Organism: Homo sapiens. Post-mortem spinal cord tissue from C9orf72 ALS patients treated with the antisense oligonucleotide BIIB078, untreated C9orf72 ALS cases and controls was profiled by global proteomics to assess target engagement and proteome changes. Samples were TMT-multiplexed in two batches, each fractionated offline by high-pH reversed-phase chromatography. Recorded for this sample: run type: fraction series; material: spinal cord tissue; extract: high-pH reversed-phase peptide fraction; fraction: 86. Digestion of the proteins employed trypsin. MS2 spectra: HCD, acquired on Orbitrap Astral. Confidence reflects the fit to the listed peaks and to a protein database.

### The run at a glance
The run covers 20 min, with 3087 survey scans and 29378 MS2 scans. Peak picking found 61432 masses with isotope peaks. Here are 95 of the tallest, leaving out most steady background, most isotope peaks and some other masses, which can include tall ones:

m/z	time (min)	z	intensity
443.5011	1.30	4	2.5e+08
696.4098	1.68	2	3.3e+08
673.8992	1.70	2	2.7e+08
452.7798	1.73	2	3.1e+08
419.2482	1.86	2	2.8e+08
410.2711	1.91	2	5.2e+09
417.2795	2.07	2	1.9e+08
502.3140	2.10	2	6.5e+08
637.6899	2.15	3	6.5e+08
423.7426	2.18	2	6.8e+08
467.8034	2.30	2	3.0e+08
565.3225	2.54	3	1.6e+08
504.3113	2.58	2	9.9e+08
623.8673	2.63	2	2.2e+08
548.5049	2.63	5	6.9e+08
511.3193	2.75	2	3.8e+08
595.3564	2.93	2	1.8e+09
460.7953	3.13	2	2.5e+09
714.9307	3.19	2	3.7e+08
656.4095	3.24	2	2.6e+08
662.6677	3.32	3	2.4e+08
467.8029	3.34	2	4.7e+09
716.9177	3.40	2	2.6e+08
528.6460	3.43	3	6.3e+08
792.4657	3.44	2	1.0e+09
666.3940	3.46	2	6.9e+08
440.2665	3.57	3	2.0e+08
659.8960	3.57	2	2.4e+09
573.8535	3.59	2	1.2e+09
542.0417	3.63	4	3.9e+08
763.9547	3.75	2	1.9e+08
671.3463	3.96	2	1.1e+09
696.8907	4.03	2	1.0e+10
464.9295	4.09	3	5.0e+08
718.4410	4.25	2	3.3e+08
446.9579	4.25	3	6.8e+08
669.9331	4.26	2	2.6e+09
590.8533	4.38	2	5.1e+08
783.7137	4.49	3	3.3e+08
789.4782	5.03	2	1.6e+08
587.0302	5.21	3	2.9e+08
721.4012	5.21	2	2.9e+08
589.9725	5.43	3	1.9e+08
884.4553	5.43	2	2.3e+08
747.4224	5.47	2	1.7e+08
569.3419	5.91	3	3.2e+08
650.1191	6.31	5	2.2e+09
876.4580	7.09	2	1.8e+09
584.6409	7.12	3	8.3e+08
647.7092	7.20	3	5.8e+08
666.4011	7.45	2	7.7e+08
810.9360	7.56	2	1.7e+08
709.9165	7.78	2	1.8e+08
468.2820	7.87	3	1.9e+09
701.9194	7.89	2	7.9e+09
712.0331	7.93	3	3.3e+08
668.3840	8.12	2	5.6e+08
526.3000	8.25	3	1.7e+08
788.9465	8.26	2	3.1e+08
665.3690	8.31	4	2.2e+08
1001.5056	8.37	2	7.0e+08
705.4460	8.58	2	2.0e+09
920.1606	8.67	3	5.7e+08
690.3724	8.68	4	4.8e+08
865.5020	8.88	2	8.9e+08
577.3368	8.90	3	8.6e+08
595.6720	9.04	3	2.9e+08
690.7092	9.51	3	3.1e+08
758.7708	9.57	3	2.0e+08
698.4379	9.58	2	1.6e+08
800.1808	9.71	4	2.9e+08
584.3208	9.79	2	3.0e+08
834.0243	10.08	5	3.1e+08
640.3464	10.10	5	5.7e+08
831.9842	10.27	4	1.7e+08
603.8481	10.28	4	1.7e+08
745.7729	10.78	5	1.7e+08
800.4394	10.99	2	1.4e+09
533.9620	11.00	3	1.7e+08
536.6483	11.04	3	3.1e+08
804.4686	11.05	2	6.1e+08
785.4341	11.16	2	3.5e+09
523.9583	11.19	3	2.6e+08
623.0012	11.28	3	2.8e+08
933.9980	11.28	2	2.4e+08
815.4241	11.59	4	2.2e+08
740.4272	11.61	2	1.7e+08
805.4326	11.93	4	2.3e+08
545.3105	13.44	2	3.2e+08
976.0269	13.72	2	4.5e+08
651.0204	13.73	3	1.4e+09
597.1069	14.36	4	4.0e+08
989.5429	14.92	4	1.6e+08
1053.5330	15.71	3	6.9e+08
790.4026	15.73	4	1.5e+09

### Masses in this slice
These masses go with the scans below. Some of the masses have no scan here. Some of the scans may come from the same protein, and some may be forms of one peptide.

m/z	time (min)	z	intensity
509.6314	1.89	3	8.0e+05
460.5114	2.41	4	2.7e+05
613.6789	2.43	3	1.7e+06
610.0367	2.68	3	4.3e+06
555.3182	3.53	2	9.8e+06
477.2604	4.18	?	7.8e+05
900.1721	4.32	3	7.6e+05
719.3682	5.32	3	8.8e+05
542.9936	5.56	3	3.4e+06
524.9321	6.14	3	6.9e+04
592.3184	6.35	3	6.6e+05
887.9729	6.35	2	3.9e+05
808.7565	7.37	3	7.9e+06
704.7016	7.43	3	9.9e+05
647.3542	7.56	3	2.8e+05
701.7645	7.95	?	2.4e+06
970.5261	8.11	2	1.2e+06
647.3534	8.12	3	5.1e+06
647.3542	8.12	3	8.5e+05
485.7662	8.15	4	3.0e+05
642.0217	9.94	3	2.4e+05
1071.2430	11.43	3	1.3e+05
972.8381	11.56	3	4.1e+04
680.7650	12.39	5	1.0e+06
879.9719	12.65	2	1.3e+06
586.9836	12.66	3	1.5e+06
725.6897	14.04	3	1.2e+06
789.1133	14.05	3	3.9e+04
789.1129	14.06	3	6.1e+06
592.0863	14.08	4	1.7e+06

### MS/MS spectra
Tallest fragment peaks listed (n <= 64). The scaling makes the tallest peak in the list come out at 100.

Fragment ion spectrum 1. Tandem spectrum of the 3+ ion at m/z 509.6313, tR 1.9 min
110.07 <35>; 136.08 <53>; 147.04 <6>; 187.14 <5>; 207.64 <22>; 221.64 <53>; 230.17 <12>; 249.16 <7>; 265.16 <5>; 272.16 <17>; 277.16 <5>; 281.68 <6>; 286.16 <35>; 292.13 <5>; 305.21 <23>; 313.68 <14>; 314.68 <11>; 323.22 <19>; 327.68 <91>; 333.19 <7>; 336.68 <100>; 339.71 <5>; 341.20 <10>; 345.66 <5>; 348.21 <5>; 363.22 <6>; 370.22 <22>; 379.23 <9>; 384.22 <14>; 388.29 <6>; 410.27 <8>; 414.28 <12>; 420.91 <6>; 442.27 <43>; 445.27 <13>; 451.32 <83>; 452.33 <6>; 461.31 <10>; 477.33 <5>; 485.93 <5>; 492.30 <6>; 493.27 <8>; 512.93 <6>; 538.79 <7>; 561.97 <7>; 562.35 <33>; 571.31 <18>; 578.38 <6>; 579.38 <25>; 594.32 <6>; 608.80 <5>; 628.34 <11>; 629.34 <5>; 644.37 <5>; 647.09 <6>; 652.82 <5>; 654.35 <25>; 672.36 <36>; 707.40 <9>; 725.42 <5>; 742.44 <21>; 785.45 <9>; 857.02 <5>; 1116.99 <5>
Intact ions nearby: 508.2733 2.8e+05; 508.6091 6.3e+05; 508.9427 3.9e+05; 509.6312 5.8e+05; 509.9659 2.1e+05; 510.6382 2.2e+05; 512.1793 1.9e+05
Fragment assignments: 336.68 (b3^2+), 327.68 (b3-H2O^2+), 451.32 (y1), 221.64 (b1^2+), 136.08 (immonium Y), 442.27 (b1), 672.36 (b3), 110.07 (immonium H), 286.16 (b2^2+), 562.35 (y2-NH3), 579.38 (y2), 654.35 (b3-H2O), 305.21 (intact tag), 742.44 (y3), 571.31 (b2), 384.22 (b4-H2O^2+), 414.28 (a1), 785.45 (b4), 538.79 (b6^2+), 281.68 (y2-NH3^2+), 292.13 (YQ internal), 644.37 (a3), 725.42 (y3-NH3)
Putative peptide: (tmtpro)-HETLYQK(tmtpro)
Assignment confidence: 98%
From: Fructose-bisphosphate aldolase C (ALDOC, P09972) (or a close relative)

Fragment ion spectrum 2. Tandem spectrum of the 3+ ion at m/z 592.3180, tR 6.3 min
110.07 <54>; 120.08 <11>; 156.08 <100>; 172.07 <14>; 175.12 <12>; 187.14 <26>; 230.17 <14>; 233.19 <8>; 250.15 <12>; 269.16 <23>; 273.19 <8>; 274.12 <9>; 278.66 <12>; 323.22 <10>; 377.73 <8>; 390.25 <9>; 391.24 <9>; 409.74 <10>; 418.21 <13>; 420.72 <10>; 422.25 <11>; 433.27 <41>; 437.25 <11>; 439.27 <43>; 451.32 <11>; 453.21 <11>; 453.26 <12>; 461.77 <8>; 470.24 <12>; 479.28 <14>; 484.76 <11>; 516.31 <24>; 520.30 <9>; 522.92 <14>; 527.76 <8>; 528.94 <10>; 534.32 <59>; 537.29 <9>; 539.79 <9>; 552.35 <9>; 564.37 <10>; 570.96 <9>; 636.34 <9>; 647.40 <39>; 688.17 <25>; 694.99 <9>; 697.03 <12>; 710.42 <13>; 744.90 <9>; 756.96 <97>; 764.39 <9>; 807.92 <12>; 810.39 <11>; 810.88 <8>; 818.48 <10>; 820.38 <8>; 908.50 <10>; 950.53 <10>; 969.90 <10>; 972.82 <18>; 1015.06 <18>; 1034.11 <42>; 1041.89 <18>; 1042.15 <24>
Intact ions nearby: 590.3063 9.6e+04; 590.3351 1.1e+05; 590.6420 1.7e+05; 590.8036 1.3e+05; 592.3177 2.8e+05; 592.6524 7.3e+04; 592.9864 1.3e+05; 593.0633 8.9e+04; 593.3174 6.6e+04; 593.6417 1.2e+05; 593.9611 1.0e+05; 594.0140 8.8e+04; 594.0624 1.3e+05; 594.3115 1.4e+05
Fragment assignments: 156.08 (y1), 534.32 (b2), 110.07 (immonium H), 439.27 (y4), 433.27 (b1), 647.40 (b3), 516.31 (b2-H2O), 269.16 (y2), 710.42 (y7), 470.24 (y9-H2O^2+), 818.48 (b5), 552.35 (y5), 527.76 (y10-NH3^2+)
Putative peptide: (tmtpro)-QTIGNSC(cam)GTIGLIH
Assignment confidence: 99%
From: Ubiquitin carboxyl-terminal hydrolase isozyme L1 (UCHL1, P09936)

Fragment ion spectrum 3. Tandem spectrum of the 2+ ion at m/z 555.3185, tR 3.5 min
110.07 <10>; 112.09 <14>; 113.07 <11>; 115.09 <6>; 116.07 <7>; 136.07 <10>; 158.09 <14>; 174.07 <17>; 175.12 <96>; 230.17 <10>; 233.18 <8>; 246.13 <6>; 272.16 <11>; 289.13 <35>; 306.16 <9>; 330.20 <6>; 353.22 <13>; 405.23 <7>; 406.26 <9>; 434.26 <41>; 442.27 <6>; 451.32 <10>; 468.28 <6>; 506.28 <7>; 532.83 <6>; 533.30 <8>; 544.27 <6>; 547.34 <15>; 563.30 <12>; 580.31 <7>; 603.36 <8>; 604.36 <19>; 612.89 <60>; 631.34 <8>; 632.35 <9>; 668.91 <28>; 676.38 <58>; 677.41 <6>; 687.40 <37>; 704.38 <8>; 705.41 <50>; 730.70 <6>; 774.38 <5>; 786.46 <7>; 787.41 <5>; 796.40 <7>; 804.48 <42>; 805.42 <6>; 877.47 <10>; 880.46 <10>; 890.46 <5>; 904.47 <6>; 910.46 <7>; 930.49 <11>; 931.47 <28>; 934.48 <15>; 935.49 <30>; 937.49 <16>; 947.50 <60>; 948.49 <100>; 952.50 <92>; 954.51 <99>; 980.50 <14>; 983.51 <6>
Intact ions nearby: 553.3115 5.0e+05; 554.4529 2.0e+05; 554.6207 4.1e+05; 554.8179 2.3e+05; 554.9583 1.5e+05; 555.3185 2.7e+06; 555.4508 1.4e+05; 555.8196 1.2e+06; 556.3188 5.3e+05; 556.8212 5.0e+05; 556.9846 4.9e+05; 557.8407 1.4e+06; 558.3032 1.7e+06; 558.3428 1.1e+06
Fragment assignments: 175.12 (y1), 676.38 (y6), 705.41 (b4), 804.48 (b5), 434.26 (b1), 687.40 (b4-H2O), 289.13 (y2-NH3), 604.36 (b3), 547.34 (b2), 158.09 (y1-NH3), 112.09 (immonium R-NH3), 563.30 (y5), 272.16 (LGT internal), 406.26 (a1), 306.16 (y2), 405.23 (y3), 506.28 (y4), 786.46 (b5-H2O), 677.41 (a4)
Putative peptide: (tmtpro)-ELGTVMR
Assignment confidence: 99%
From: Calmodulin-1 (CALM1, P0DP23) (or a close relative)

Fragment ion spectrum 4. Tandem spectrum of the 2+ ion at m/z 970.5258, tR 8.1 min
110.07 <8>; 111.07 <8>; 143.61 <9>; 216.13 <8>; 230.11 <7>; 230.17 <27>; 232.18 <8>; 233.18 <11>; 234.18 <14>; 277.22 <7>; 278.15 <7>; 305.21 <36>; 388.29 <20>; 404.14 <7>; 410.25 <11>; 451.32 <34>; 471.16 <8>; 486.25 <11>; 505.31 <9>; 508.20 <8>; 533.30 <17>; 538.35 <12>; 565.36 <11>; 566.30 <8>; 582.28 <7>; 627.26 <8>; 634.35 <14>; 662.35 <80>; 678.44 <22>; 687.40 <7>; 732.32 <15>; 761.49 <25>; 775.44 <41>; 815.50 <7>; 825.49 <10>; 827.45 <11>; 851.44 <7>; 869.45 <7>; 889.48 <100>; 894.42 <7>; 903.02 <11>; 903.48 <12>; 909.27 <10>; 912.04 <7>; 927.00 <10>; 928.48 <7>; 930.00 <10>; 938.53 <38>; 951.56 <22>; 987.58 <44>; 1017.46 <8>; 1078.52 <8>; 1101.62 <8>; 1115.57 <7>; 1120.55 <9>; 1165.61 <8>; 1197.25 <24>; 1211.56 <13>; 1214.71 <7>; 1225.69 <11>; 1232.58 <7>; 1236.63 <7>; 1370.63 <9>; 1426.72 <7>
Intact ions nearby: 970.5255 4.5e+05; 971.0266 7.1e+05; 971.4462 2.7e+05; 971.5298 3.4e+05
Fragment assignments: 889.48 (b5), 662.35 (b3), 987.58 (y6-CH4SO), 775.44 (b4), 938.53 (parent-CH4SO^2+), 305.21 (intact tag), 451.32 (y1), 761.49 (y4-CH4SO), 678.44 (y3), 533.30 (b2), 634.35 (a3), 565.36 (y2), 825.49 (y4), 505.31 (a2), 1165.61 (y7), 1101.62 (y7-CH4SO), 1214.71 (y8-CH4SO), 1115.57 (b7)
Putative peptide: (tmtpro)-PMEINPEM(ox)LNK(tmtpro)
Assignment confidence: 99%
From: Ubiquitin carboxyl-terminal hydrolase isozyme L1 (UCHL1, P09936)

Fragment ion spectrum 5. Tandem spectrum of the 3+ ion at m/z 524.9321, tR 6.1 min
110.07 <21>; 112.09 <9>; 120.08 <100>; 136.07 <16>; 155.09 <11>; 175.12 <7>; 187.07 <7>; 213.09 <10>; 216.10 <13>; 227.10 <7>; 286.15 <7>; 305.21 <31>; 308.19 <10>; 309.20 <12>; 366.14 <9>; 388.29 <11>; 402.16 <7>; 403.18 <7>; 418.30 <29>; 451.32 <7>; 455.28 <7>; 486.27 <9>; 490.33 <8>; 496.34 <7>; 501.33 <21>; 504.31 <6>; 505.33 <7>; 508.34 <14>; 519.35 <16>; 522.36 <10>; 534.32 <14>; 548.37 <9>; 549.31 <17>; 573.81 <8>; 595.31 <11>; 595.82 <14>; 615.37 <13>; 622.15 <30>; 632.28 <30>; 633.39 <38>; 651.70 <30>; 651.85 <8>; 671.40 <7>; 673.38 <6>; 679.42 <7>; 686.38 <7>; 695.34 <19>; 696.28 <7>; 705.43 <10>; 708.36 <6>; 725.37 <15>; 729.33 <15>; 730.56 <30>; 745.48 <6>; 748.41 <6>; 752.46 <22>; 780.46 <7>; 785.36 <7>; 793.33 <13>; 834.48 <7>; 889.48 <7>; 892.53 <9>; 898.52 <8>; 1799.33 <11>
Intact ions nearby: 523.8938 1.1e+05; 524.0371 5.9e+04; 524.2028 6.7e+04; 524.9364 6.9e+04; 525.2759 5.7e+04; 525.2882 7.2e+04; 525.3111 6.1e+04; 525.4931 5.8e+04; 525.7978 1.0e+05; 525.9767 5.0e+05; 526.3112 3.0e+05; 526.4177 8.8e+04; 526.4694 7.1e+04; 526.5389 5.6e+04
Fragment assignments: 120.08 (immonium F), 633.39 (b3), 305.21 (intact tag), 632.28 (y5-CH4SO), 418.30 (b1), 752.46 (a4), 501.33 (b2-H2O), 519.35 (b2), 729.33 (y6-CH4SO), 615.37 (b3-H2O), 793.33 (y6), 112.09 (immonium R-NH3), 403.18 (y3-NH3), 175.12 (y1), 696.28 (y5), 780.46 (b4)
Putative peptide: (tmtpro)-LTNFPEM(ox)MNR
Assignment confidence: 90%
Could also be: (tmtpro)-LTNFPEMM(ox)NR (confidence 10%)
The site of the modification is ambiguous.
From: COP9 signalosome complex subunit 2 (COPS2, P61201)

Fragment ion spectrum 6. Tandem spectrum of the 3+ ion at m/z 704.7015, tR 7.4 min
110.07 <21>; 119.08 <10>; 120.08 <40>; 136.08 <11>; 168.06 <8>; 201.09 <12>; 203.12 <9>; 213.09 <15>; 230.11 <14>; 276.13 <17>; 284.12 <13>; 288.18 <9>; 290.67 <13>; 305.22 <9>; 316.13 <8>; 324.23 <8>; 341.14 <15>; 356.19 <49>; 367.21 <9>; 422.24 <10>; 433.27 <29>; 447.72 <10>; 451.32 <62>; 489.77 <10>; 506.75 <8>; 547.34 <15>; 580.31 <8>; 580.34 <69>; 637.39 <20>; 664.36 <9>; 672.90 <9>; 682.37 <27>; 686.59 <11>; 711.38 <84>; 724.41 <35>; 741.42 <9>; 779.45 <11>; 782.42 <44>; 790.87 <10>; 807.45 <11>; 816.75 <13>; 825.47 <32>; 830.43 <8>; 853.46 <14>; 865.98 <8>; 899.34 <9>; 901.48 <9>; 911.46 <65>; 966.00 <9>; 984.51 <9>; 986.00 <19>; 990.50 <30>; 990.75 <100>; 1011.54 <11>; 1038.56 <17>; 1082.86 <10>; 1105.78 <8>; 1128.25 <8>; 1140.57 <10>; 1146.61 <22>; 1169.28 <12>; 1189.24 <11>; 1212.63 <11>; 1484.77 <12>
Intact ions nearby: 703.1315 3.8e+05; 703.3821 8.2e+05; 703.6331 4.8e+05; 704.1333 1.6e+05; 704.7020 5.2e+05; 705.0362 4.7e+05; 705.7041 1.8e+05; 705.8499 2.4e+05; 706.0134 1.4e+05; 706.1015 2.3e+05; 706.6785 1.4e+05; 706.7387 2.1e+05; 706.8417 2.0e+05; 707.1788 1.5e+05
Fragment assignments: 711.38 (b3), 580.34 (b2), 911.46 (b5), 451.32 (y1), 782.42 (b4), 120.08 (immonium F), 724.41 (y4), 825.47 (y5), 433.27 (b1), 637.39 (y3), 807.45 (y5-H2O), 1140.57 (b7)
Putative peptide: (tmtpro)-QFMAETQFTSGEK(tmtpro)
Assignment confidence: 99%
From: Caprin-1 (CAPRIN1, Q14444)

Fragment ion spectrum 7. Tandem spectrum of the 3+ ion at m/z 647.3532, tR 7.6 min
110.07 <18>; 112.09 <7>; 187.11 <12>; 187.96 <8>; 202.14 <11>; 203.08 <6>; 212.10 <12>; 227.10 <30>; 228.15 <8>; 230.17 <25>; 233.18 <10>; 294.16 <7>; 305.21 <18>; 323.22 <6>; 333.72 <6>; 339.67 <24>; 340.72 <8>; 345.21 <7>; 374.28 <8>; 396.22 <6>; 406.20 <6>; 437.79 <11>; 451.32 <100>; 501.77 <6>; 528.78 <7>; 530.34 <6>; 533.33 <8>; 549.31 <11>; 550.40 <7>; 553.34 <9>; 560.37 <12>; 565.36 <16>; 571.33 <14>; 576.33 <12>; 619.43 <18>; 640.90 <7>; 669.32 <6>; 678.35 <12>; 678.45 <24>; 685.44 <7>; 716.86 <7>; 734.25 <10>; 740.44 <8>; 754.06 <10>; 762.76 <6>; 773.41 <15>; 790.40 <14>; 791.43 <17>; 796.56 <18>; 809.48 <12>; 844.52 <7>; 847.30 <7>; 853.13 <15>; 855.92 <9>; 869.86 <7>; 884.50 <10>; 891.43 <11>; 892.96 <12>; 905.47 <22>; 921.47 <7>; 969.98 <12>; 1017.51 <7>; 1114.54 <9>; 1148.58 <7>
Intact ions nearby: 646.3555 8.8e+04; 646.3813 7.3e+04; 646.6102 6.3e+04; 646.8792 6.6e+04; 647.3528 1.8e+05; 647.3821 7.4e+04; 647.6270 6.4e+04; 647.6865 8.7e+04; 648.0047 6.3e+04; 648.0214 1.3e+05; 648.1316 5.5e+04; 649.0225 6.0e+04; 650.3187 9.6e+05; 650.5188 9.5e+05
Same neutral mass as scan 4, in a different charge state and at about the same time. A modification may sit on another residue here, which would move the fragments between the two sites. Shared peaks include that scan's y1, y2 and y3.
Fragment assignments: 451.32 (y1), 678.45 (y3), 905.47 (b5), 305.21 (intact tag), 791.43 (b4), 565.36 (y2), 773.41 (b4-H2O), 678.35 (b3), 809.48 (y4), 549.31 (b2), 1114.54 (b7-NH3), 374.28 (a1)
Putative peptide: (tmtpro)-PM(ox)EINPEMLNK(tmtpro)
Assignment confidence: 75%
Could also be: (tmtpro)-P(ox)MEINPEMLNK(tmtpro) (confidence 25%)
The site of the modification is ambiguous.
From: Ubiquitin carboxyl-terminal hydrolase isozyme L1 (UCHL1, P09936)

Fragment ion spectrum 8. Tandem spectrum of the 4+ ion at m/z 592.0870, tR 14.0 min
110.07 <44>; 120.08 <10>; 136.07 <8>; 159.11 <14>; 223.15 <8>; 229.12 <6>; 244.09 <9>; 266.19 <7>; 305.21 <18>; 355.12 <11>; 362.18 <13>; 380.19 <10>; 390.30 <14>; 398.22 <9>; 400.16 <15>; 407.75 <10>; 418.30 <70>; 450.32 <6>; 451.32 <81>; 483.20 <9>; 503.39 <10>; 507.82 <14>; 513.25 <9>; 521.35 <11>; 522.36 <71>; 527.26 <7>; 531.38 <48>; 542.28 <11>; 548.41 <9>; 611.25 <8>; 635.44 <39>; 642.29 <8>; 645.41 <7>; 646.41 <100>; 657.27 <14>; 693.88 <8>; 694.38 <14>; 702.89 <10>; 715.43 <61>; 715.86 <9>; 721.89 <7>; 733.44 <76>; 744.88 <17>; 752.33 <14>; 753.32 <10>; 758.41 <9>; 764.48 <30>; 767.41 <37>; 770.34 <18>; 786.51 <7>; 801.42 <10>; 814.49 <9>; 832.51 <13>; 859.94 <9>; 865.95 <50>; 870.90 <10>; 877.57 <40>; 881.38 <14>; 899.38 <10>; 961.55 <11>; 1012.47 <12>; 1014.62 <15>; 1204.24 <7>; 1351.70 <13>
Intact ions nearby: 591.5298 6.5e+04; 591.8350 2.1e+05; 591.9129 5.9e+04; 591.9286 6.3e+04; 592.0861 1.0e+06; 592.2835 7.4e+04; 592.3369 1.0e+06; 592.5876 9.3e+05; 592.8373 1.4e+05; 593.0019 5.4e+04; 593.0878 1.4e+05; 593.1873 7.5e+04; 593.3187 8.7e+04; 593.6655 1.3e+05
Fragment assignments: 646.41 (b3), 451.32 (y1), 733.44 (b4), 522.36 (y2), 418.30 (b1), 715.43 (b4-H2O), 865.95 (b12^2+), 531.38 (b2), 110.07 (immonium H), 877.57 (y5), 635.44 (y3), 767.41 (y10^2+), 764.48 (y4), 305.21 (intact tag), 744.88 (b10^2+), 1014.62 (y6), 400.16 (DFH internal), 507.82 (y6^2+), 390.30 (a1), 694.38 (y9-NH3^2+), 1351.70 (b9), 832.51 (b5), 362.18 (HLE-H2O internal), 961.55 (b6), 702.89 (y9^2+), 503.39 (a2), 120.08 (immonium F), 380.19 (HLE internal), 801.42 (b11^2+), 513.25 (DFHL internal), 814.49 (b5-H2O), 398.22 (FHL internal), 758.41 (y10-H2O^2+), 244.09 (QD internal), 693.88 (y9-H2O^2+), 527.26 (FHLE internal), 229.12 (LD internal)
Putative peptide: (tmtpro)-LLDSVEQDFHLEIAK(tmtpro)
Assignment confidence: 99%
From: Twinfilin-2 (TWF2, Q6IBS0)

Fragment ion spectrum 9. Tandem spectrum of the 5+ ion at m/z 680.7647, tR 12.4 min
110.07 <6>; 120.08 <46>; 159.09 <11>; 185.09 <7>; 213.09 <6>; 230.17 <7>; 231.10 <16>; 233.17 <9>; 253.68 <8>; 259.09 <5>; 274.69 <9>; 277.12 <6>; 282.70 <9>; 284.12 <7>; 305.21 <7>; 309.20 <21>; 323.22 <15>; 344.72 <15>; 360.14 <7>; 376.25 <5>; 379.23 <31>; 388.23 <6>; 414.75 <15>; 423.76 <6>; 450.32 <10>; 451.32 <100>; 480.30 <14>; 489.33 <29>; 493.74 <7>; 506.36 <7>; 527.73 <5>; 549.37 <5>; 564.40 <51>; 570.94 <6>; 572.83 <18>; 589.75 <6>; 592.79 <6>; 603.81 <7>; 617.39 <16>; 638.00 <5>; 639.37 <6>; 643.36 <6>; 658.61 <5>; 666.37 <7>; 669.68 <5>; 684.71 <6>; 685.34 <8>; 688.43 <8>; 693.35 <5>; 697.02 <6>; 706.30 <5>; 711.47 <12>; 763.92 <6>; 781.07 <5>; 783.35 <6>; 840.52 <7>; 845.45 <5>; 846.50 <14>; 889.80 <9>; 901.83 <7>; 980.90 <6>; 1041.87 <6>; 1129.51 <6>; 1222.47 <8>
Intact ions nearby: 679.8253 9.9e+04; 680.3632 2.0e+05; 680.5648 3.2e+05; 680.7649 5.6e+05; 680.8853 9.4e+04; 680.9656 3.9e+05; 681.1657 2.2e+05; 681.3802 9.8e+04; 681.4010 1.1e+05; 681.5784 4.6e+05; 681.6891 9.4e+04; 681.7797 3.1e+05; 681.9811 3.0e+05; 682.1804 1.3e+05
Fragment assignments: 451.32 (y1), 564.40 (y2), 120.08 (immonium F), 489.33 (b2), 231.10 (TE internal), 617.39 (b3), 846.50 (b6), 711.47 (y3), 159.09 (immonium W), 282.70 (y2^2+), 688.43 (b4), 840.52 (y4), 360.14 (TEE internal), 305.21 (intact tag), 763.92 (b12-NH3^2+), 277.12 (EF internal), 213.09 (TE-H2O internal), 259.09 (EE internal), 376.25 (b1)
Putative peptide: (tmtpro)-ALQASALNAWRGQRDN(deam)AGAATEEFIK(tmtpro) selected as M+2
Assignment confidence: 45%
Could also be: (tmtpro)-ALQASALN(deam)AWRGQRDNAGAATEEFIK(tmtpro) selected as M+2 (confidence 30%); (tmtpro)-ALQASALNAWRGQ(deam)RDNAGAATEEFIK(tmtpro) selected as M+2 (confidence 10%); (tmtpro)-ALQASALNAWRGQRDNAGAATEEFIK(tmtpro) selected as M+3 (confidence 5%)
Either deamidation, or the instrument picked a heavier isotope.
From: Fructose-bisphosphate aldolase C (ALDOC, P09972)

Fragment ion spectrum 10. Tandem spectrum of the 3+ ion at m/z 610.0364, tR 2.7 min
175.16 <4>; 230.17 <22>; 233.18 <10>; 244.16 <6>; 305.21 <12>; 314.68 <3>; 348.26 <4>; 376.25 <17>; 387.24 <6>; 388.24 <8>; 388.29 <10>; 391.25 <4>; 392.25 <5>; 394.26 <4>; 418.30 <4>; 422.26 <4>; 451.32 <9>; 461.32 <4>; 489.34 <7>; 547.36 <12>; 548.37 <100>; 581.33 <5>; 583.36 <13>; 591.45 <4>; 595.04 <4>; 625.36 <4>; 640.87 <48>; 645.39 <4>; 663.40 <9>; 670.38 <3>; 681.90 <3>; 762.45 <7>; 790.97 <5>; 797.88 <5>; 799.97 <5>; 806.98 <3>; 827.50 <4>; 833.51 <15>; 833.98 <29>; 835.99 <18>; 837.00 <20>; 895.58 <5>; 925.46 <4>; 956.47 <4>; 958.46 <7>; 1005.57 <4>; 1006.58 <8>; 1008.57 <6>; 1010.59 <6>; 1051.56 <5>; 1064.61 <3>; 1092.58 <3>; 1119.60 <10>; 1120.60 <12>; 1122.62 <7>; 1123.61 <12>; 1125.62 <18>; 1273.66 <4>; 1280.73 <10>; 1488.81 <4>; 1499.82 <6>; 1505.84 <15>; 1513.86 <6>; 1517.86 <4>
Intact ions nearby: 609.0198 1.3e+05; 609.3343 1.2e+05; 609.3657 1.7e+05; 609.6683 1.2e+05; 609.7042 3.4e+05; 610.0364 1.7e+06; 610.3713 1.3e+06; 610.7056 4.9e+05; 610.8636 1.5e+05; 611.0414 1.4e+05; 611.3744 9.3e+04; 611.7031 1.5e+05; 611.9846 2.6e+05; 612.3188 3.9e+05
Fragment assignments: 548.37 (y2), 640.87 (b6^2+), 376.25 (b1), 583.36 (b5^2+), 305.21 (intact tag), 1280.73 (b6), 451.32 (y1), 663.40 (y3), 489.34 (b2), 348.26 (a1), 645.39 (y3-H2O), 461.32 (b3^2+), 670.38 (y6^2+)
Putative peptide: (tmtpro)-ALK(tmtpro)EDDPK(tmtpro)
Assignment confidence: 99%
From: COP9 signalosome complex subunit 2 (COPS2, P61201)

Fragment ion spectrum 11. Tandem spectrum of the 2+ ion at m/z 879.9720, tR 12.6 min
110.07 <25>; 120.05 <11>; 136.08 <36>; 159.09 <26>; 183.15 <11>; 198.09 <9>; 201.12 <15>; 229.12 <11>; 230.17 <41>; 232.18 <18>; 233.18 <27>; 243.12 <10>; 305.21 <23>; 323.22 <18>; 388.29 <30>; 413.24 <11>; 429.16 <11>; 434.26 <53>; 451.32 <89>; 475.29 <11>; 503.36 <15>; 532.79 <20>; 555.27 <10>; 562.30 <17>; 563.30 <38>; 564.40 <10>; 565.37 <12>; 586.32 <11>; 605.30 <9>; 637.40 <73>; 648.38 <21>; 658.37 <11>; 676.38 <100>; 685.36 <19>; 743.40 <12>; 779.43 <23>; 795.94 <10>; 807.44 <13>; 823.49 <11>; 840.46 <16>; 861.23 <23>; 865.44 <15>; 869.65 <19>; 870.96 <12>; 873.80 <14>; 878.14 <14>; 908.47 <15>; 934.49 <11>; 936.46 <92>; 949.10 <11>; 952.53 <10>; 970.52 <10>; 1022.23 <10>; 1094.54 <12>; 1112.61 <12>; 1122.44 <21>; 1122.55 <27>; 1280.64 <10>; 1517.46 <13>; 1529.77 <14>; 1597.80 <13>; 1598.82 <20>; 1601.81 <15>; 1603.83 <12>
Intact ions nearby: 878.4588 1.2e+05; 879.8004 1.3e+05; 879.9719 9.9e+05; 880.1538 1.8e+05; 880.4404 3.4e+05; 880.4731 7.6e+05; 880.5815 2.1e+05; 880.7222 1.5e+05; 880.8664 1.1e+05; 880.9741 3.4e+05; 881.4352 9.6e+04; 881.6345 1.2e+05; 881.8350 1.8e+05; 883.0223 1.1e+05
Fragment assignments: 676.38 (b3), 936.46 (b5), 451.32 (y1), 637.40 (y2), 434.26 (b1), 563.30 (b2), 1122.55 (b6), 159.09 (immonium W), 779.43 (a4), 305.21 (intact tag), 648.38 (a3), 908.47 (a5), 807.44 (b4), 870.96 (parent-H2O^2+), 658.37 (b3-H2O), 823.49 (y3), 934.49 (y4-H2O), 952.53 (y4)
Putative peptide: (tmtpro)-EELMEWWK(tmtpro)
Assignment confidence: 99%
From: Carboxypeptidase E (CPE, P16870)

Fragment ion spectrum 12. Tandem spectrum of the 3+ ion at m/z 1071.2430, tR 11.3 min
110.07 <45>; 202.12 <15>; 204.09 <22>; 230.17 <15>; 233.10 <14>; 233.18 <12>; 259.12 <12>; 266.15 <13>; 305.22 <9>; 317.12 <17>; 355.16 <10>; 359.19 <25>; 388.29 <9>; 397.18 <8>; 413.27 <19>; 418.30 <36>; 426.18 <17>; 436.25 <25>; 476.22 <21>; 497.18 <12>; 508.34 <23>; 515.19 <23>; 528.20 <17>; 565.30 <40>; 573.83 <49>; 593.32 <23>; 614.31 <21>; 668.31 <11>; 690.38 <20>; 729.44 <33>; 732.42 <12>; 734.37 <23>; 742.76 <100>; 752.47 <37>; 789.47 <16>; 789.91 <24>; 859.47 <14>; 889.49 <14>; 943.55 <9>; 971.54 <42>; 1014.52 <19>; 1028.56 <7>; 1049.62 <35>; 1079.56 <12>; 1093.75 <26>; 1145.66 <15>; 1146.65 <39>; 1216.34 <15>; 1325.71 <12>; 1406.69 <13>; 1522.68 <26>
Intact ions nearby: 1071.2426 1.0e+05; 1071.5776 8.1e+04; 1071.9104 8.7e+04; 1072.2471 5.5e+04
Fragment assignments: 573.83 (y8^2+), 971.54 (b7), 565.30 (PALGPE internal), 1146.65 (y8), 752.47 (y4), 1049.62 (y7), 436.25 (PPALG internal), 593.32 (b3), 690.38 (b4), 1325.71 (b11), 355.16 (GPEA internal), 943.55 (a7), 305.22 (intact tag), 1028.56 (b8)
Putative peptide: (tmtpro)-SNSPPALGPEAC(cam)PVSLPSPPEASTLK(tmtpro)
Assignment confidence: 90%
From: Sharpin (SHARPIN, Q9H0F6)

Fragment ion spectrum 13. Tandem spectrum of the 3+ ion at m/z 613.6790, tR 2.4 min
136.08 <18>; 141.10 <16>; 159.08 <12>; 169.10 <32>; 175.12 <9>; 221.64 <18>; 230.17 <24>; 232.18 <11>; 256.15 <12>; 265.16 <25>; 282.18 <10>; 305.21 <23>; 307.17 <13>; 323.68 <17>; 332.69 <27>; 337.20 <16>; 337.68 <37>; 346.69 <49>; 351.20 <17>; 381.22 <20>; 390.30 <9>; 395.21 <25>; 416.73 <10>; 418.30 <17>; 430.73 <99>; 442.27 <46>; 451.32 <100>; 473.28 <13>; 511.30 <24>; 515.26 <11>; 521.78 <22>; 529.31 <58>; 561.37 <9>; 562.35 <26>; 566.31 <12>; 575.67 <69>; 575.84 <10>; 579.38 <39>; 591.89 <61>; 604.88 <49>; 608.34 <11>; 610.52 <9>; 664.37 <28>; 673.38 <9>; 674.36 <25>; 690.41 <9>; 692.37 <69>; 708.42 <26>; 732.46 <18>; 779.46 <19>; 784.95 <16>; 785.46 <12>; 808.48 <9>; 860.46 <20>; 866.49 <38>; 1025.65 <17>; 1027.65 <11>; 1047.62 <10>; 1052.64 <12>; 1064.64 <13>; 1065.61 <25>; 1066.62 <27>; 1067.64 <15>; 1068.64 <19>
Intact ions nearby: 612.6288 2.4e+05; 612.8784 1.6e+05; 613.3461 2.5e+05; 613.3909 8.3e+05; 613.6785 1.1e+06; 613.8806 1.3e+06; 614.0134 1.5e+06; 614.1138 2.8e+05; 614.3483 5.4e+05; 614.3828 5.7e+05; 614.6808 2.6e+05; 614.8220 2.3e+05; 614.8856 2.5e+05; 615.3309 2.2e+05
Fragment assignments: 451.32 (y1), 430.73 (b5^2+), 692.37 (b3), 529.31 (b2), 346.69 (b3^2+), 442.27 (b1), 579.38 (y2), 866.49 (y5), 337.68 (b3-H2O^2+), 169.10 (PA internal), 664.37 (a3), 562.35 (y2-NH3), 708.42 (y3), 674.36 (b3-H2O), 265.16 (b2^2+), 395.21 (b4^2+), 511.30 (b2-H2O), 305.21 (intact tag), 521.78 (b7-H2O^2+), 860.46 (b5), 779.46 (y4), 221.64 (b1^2+), 136.08 (immonium Y), 141.10 (PA-CO internal), 256.15 (b2-H2O^2+), 159.08 (SA internal), 566.31 (b8^2+), 282.18 (PAL internal), 690.41 (y3-H2O), 561.37 (y2-H2O)
Putative peptide: (tmtpro)-HSYPALSAEQK(tmtpro)
Assignment confidence: 99%
From: Fructose-bisphosphate aldolase C (ALDOC, P09972)

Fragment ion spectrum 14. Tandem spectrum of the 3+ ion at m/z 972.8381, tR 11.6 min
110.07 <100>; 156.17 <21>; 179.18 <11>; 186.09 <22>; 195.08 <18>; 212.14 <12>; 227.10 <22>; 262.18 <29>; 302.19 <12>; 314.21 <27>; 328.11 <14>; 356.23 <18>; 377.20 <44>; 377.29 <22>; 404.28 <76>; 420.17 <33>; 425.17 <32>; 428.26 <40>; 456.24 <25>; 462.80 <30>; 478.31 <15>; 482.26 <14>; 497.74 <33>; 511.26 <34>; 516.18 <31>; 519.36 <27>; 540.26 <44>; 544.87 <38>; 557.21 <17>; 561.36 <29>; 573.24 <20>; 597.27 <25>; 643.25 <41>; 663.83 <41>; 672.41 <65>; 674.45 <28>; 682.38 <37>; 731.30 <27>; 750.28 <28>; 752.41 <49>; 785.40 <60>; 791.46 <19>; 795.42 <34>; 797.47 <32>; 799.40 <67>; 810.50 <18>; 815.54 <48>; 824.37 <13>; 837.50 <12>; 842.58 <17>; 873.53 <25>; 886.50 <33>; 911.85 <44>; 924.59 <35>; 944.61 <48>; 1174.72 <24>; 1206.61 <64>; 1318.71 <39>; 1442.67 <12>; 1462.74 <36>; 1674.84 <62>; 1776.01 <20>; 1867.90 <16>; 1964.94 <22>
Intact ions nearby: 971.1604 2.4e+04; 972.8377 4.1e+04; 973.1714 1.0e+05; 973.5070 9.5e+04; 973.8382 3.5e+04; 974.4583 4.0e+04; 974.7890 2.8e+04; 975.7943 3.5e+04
Fragment assignments: 110.07 (immonium H), 404.28 (b1), 672.41 (y6), 815.54 (b5), 1318.71 (y13), 561.36 (a3), 1964.94 (y18), 1867.90 (y17)
Putative peptide: (tmtpro)-VGQILHPEEC(cam)MYAVGQGALGVEVR
Assignment confidence: 50%
Could also be: something else (confidence 50%)
From: Porphobilinogen deaminase (HMBS, P08397), if the peptide is right

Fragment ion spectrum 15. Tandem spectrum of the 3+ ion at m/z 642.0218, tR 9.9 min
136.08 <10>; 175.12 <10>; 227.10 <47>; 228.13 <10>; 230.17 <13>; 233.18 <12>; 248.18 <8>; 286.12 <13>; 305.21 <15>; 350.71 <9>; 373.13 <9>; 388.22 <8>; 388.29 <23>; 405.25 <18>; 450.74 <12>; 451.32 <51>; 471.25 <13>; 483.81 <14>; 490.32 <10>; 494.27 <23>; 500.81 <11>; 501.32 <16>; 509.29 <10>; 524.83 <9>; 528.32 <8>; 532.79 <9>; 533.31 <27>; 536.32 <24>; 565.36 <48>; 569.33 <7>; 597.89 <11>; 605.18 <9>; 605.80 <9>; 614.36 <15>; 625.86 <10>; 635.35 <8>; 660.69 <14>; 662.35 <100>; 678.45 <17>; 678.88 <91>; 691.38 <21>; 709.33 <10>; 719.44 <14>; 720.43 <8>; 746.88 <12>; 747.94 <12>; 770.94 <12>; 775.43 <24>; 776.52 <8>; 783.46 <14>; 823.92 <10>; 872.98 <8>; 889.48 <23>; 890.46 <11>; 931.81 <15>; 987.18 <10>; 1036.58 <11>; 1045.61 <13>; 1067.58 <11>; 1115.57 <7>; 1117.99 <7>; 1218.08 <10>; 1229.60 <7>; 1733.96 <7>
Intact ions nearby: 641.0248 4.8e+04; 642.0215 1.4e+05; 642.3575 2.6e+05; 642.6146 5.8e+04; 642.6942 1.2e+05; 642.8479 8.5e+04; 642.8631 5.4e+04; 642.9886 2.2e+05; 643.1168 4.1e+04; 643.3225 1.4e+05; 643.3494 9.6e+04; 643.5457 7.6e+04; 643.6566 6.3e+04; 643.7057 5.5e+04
Against scan 4, this peptide measures about 15.99 Da lighter. The peaks in common include scan 4's b2, b3, b4, b5, b7, y1, y2 and y3.
Fragment assignments: 662.35 (b3), 451.32 (y1), 565.36 (y2), 533.31 (b2), 775.43 (b4), 889.48 (b5), 405.25 (y4^2+), 678.45 (y3), 305.21 (intact tag), 509.29 (y6-H2O^2+), 1229.60 (b8-NH3), 1115.57 (b7)
Putative peptide: (tmtpro)-PMEINPEMLNK(tmtpro)
Assignment confidence: 99%
From: Ubiquitin carboxyl-terminal hydrolase isozyme L1 (UCHL1, P09936)

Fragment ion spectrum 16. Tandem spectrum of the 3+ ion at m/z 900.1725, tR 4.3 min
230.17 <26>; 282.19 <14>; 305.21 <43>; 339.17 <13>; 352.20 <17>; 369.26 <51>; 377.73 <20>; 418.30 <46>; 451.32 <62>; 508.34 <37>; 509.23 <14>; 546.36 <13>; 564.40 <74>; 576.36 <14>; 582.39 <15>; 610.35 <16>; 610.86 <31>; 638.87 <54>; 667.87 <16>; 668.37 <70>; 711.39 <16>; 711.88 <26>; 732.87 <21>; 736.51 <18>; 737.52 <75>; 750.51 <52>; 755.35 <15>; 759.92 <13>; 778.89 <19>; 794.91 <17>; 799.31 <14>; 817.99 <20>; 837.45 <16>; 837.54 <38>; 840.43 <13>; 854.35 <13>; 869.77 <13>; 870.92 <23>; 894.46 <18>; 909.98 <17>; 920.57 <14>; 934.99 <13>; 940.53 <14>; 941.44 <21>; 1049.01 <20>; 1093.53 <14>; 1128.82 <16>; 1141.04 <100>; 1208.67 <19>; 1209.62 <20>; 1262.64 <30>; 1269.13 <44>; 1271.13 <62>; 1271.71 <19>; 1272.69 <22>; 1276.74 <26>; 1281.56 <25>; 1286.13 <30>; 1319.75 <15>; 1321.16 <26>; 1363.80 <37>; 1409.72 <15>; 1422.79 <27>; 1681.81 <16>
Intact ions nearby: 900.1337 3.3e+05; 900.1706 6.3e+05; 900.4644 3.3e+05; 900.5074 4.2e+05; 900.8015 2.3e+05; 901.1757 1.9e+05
Fragment assignments: 737.52 (b1), 564.40 (y2), 668.37 (b6^2+), 451.32 (y1), 638.87 (y10^2+), 750.51 (y4), 369.26 (b1^2+), 305.21 (intact tag), 837.54 (y5), 1363.80 (y11), 610.86 (b5^2+), 1422.79 (b7), 1276.74 (y10), 711.88 (b7^2+), 837.45 (b10^2+), 920.57 (y6-H2O), 339.17 (SPGP internal)
Putative peptide: (tmtpro)-K(tmtpro)PQEEDSPGPSTSSVLK(tmtpro)
Assignment confidence: 99%
From: Selenoprotein S (SELENOS, Q9BQE4)

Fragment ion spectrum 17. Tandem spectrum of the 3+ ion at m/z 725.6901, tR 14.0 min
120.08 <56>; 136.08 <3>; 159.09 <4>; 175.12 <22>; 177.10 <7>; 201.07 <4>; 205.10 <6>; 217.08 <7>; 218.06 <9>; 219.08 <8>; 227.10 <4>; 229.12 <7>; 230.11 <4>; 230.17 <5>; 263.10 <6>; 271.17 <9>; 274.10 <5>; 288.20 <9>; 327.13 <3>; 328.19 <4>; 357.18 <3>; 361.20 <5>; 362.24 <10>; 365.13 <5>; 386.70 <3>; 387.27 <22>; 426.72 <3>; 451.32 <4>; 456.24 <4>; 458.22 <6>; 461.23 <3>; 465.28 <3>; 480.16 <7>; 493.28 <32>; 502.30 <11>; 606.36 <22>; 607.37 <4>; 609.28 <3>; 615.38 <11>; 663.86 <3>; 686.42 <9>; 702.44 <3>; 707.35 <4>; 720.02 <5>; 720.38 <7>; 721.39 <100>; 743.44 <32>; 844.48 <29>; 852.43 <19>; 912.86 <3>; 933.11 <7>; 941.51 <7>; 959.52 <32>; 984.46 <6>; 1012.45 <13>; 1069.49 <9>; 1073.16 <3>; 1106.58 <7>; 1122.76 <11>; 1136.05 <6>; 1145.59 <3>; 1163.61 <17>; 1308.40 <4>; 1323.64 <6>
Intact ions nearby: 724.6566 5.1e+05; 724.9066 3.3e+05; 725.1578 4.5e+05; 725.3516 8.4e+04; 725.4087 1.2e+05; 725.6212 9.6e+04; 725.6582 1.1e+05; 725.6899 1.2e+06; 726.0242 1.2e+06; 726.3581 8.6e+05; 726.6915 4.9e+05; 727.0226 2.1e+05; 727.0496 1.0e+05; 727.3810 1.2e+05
Fragment assignments: 721.39 (b4), 120.08 (immonium F), 743.44 (y7), 493.28 (b2), 959.52 (y9), 844.48 (y8), 387.27 (y3), 606.36 (b3), 175.12 (y1), 852.43 (b5), 1163.61 (y11), 1012.45 (b6), 502.30 (y4), 615.38 (y5), 362.24 (b1), 288.20 (y2), 218.06 (C(cam)G internal), 271.17 (y2-NH3), 686.42 (y6), 1069.49 (b7), 229.12 (LD internal), 177.10 (GF-CO internal), 480.16 (C(cam)GFD internal), 1106.58 (y10), 217.08 (DT internal), 941.51 (y9-H2O), 263.10 (FD internal), 984.46 (a6), 205.10 (GF internal), 1323.64 (y12), 720.02 (parent-NH3^3+), 365.13 (C(cam)GF internal), 274.10 (DTG internal), 230.11 (TGA internal), 328.19 (LDV internal), 357.18 (GALD internal), 1145.59 (y11-H2O), 465.28 (a2)
Putative peptide: (tmtpro)-GMLDMC(cam)GFDTGALDVIR
Assignment confidence: 99%
From: RNA-binding protein RO60 (RO60, P10155)

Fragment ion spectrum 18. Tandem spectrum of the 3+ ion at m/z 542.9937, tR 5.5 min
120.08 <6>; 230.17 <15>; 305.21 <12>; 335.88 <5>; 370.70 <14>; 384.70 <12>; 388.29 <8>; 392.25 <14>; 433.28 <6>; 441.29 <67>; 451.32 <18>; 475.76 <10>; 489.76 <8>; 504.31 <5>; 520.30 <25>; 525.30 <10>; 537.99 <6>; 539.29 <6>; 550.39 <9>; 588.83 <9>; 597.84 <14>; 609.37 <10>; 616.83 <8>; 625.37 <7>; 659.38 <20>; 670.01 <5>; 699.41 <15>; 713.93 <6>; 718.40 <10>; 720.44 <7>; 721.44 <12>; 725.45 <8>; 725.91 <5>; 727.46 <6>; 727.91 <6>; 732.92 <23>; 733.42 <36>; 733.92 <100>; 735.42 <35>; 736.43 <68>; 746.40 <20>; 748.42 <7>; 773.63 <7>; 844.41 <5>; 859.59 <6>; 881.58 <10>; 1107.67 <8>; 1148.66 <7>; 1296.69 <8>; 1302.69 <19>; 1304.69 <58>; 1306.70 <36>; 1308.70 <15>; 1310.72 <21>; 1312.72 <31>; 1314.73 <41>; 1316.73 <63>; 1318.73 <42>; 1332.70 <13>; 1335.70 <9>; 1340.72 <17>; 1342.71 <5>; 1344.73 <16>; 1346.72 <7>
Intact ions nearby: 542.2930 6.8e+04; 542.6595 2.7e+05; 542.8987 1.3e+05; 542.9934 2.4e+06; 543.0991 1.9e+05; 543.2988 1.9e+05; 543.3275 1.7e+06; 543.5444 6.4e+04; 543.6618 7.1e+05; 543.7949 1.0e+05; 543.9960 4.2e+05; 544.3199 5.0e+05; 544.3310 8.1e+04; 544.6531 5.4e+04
Fragment assignments: no ion series assigned
Putative peptide: unknown

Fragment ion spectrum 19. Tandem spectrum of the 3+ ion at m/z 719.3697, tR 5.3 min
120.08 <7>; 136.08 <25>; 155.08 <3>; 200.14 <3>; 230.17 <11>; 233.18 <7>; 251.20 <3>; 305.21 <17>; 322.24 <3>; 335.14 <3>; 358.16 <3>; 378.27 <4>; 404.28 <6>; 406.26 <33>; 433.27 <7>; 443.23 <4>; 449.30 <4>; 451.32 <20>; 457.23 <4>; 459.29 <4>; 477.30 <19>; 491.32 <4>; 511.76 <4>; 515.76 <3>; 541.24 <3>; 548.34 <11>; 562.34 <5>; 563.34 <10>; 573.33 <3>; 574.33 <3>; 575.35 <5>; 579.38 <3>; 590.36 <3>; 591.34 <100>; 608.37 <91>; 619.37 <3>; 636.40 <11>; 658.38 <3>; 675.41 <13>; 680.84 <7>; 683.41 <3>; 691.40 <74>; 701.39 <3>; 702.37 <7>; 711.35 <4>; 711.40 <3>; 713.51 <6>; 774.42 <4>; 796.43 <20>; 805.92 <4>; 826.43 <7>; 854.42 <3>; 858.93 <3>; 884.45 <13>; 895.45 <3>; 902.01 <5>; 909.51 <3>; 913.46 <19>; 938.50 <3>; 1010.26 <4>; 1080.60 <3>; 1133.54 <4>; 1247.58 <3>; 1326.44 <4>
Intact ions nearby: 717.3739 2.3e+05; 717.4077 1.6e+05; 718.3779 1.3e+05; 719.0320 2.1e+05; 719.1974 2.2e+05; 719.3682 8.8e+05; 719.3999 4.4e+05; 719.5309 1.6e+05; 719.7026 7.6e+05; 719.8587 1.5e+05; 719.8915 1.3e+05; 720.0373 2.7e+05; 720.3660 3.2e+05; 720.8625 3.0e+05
Fragment assignments: 136.08 (immonium Y), 451.32 (y1), 796.43 (y4), 913.46 (b6), 305.21 (intact tag), 636.40 (y3), 548.34 (b3), 826.43 (b5), 404.28 (b1), 491.32 (b2), 1133.54 (b8), 1247.58 (b9), 683.41 (a4), 335.14 (YGN internal), 909.51 (y5), 711.40 (b4), 895.45 (b6-H2O), 619.37 (y3-NH3), 579.38 (y2)
Putative peptide: (tmtpro)-VSGYDSYGNIC(cam)GQK(tmtpro)
Assignment confidence: 99%
From: Choline transporter-like protein 1 (SLC44A1, Q8WWI5)

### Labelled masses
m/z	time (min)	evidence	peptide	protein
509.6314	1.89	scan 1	(tmtpro)-HETLYQK(tmtpro)	ALDOC (or a close relative)
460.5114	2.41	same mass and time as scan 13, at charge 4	(tmtpro)-HSYPALSAEQK(tmtpro)	ALDOC
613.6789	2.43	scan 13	(tmtpro)-HSYPALSAEQK(tmtpro)	ALDOC
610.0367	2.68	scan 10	(tmtpro)-ALK(tmtpro)EDDPK(tmtpro)	COPS2
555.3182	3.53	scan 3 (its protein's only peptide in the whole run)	(tmtpro)-ELGTVMR	CALM1 (or a close relative) (rests on one peptide)
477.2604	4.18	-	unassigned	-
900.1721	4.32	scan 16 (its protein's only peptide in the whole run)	(tmtpro)-K(tmtpro)PQEEDSPGPSTSSVLK(tmtpro)	SELENOS (rests on one peptide)
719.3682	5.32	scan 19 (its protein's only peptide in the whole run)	(tmtpro)-VSGYDSYGNIC(cam)GQK(tmtpro)	SLC44A1 (rests on one peptide)
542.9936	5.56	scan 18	unassigned	-
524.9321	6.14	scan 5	(tmtpro)-LTNFPEM(ox)MNR (site uncertain)	COPS2
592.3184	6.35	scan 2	(tmtpro)-QTIGNSC(cam)GTIGLIH	UCHL1
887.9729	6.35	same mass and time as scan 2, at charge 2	(tmtpro)-QTIGNSC(cam)GTIGLIH	UCHL1
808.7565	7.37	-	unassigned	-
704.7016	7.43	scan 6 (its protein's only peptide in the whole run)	(tmtpro)-QFMAETQFTSGEK(tmtpro)	CAPRIN1 (rests on one peptide)
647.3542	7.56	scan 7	(tmtpro)-PM(ox)EINPEMLNK(tmtpro) (site uncertain)	UCHL1
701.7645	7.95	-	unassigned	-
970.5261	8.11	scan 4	(tmtpro)-PMEINPEM(ox)LNK(tmtpro)	UCHL1
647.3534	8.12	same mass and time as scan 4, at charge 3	(tmtpro)-PMEINPEM(ox)LNK(tmtpro)	UCHL1
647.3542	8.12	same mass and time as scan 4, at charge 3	(tmtpro)-PMEINPEM(ox)LNK(tmtpro)	UCHL1
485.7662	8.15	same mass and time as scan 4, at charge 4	(tmtpro)-PMEINPEM(ox)LNK(tmtpro)	UCHL1
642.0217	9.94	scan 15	(tmtpro)-PMEINPEMLNK(tmtpro)	UCHL1
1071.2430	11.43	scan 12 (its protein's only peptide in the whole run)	(tmtpro)-SNSPPALGPEAC(cam)PVSLPSPPEASTLK(tmtpro)	SHARPIN (rests on one peptide)
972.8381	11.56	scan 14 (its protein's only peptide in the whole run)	(tmtpro)-VGQILHPEEC(cam)MYAVGQGALGVEVR (only a guess)	HMBS, if the peptide is right (rests on one peptide)
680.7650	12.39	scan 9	(tmtpro)-ALQASALNAWRGQRDN(deam)AGAATEEFIK(tmtpro) selected as M+2 (uncertain)	ALDOC
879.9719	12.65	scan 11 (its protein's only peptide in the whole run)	(tmtpro)-EELMEWWK(tmtpro)	CPE (rests on one peptide)
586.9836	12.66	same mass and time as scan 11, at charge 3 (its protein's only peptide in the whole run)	(tmtpro)-EELMEWWK(tmtpro)	CPE (rests on one peptide)
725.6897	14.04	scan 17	(tmtpro)-GMLDMC(cam)GFDTGALDVIR	RO60
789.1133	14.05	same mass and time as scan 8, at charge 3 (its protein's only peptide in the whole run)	(tmtpro)-LLDSVEQDFHLEIAK(tmtpro)	TWF2 (rests on one peptide)
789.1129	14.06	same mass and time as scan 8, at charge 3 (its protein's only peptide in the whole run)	(tmtpro)-LLDSVEQDFHLEIAK(tmtpro)	TWF2 (rests on one peptide)
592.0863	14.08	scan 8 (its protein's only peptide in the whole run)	(tmtpro)-LLDSVEQDFHLEIAK(tmtpro)	TWF2 (rests on one peptide)

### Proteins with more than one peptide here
- Scans 1, 9 and 13: 3 peptides of Fructose-bisphosphate aldolase C (ALDOC, P09972). These scans cover residues 3-13, 81-87 and 305-330 of its 364 residues. 1 of the peptides could also come from a close relative.
- Scans 2, 4, 7 and 15: 2 peptides of Ubiquitin carboxyl-terminal hydrolase isozyme L1 (UCHL1, P09936). These scans cover residues 5-15 and 84-97 of its 223 residues.
- Scans 5 and 10: 2 peptides of COP9 signalosome complex subunit 2 (COPS2, P61201). These scans cover residues 41-48 and 82-91 of its 443 residues.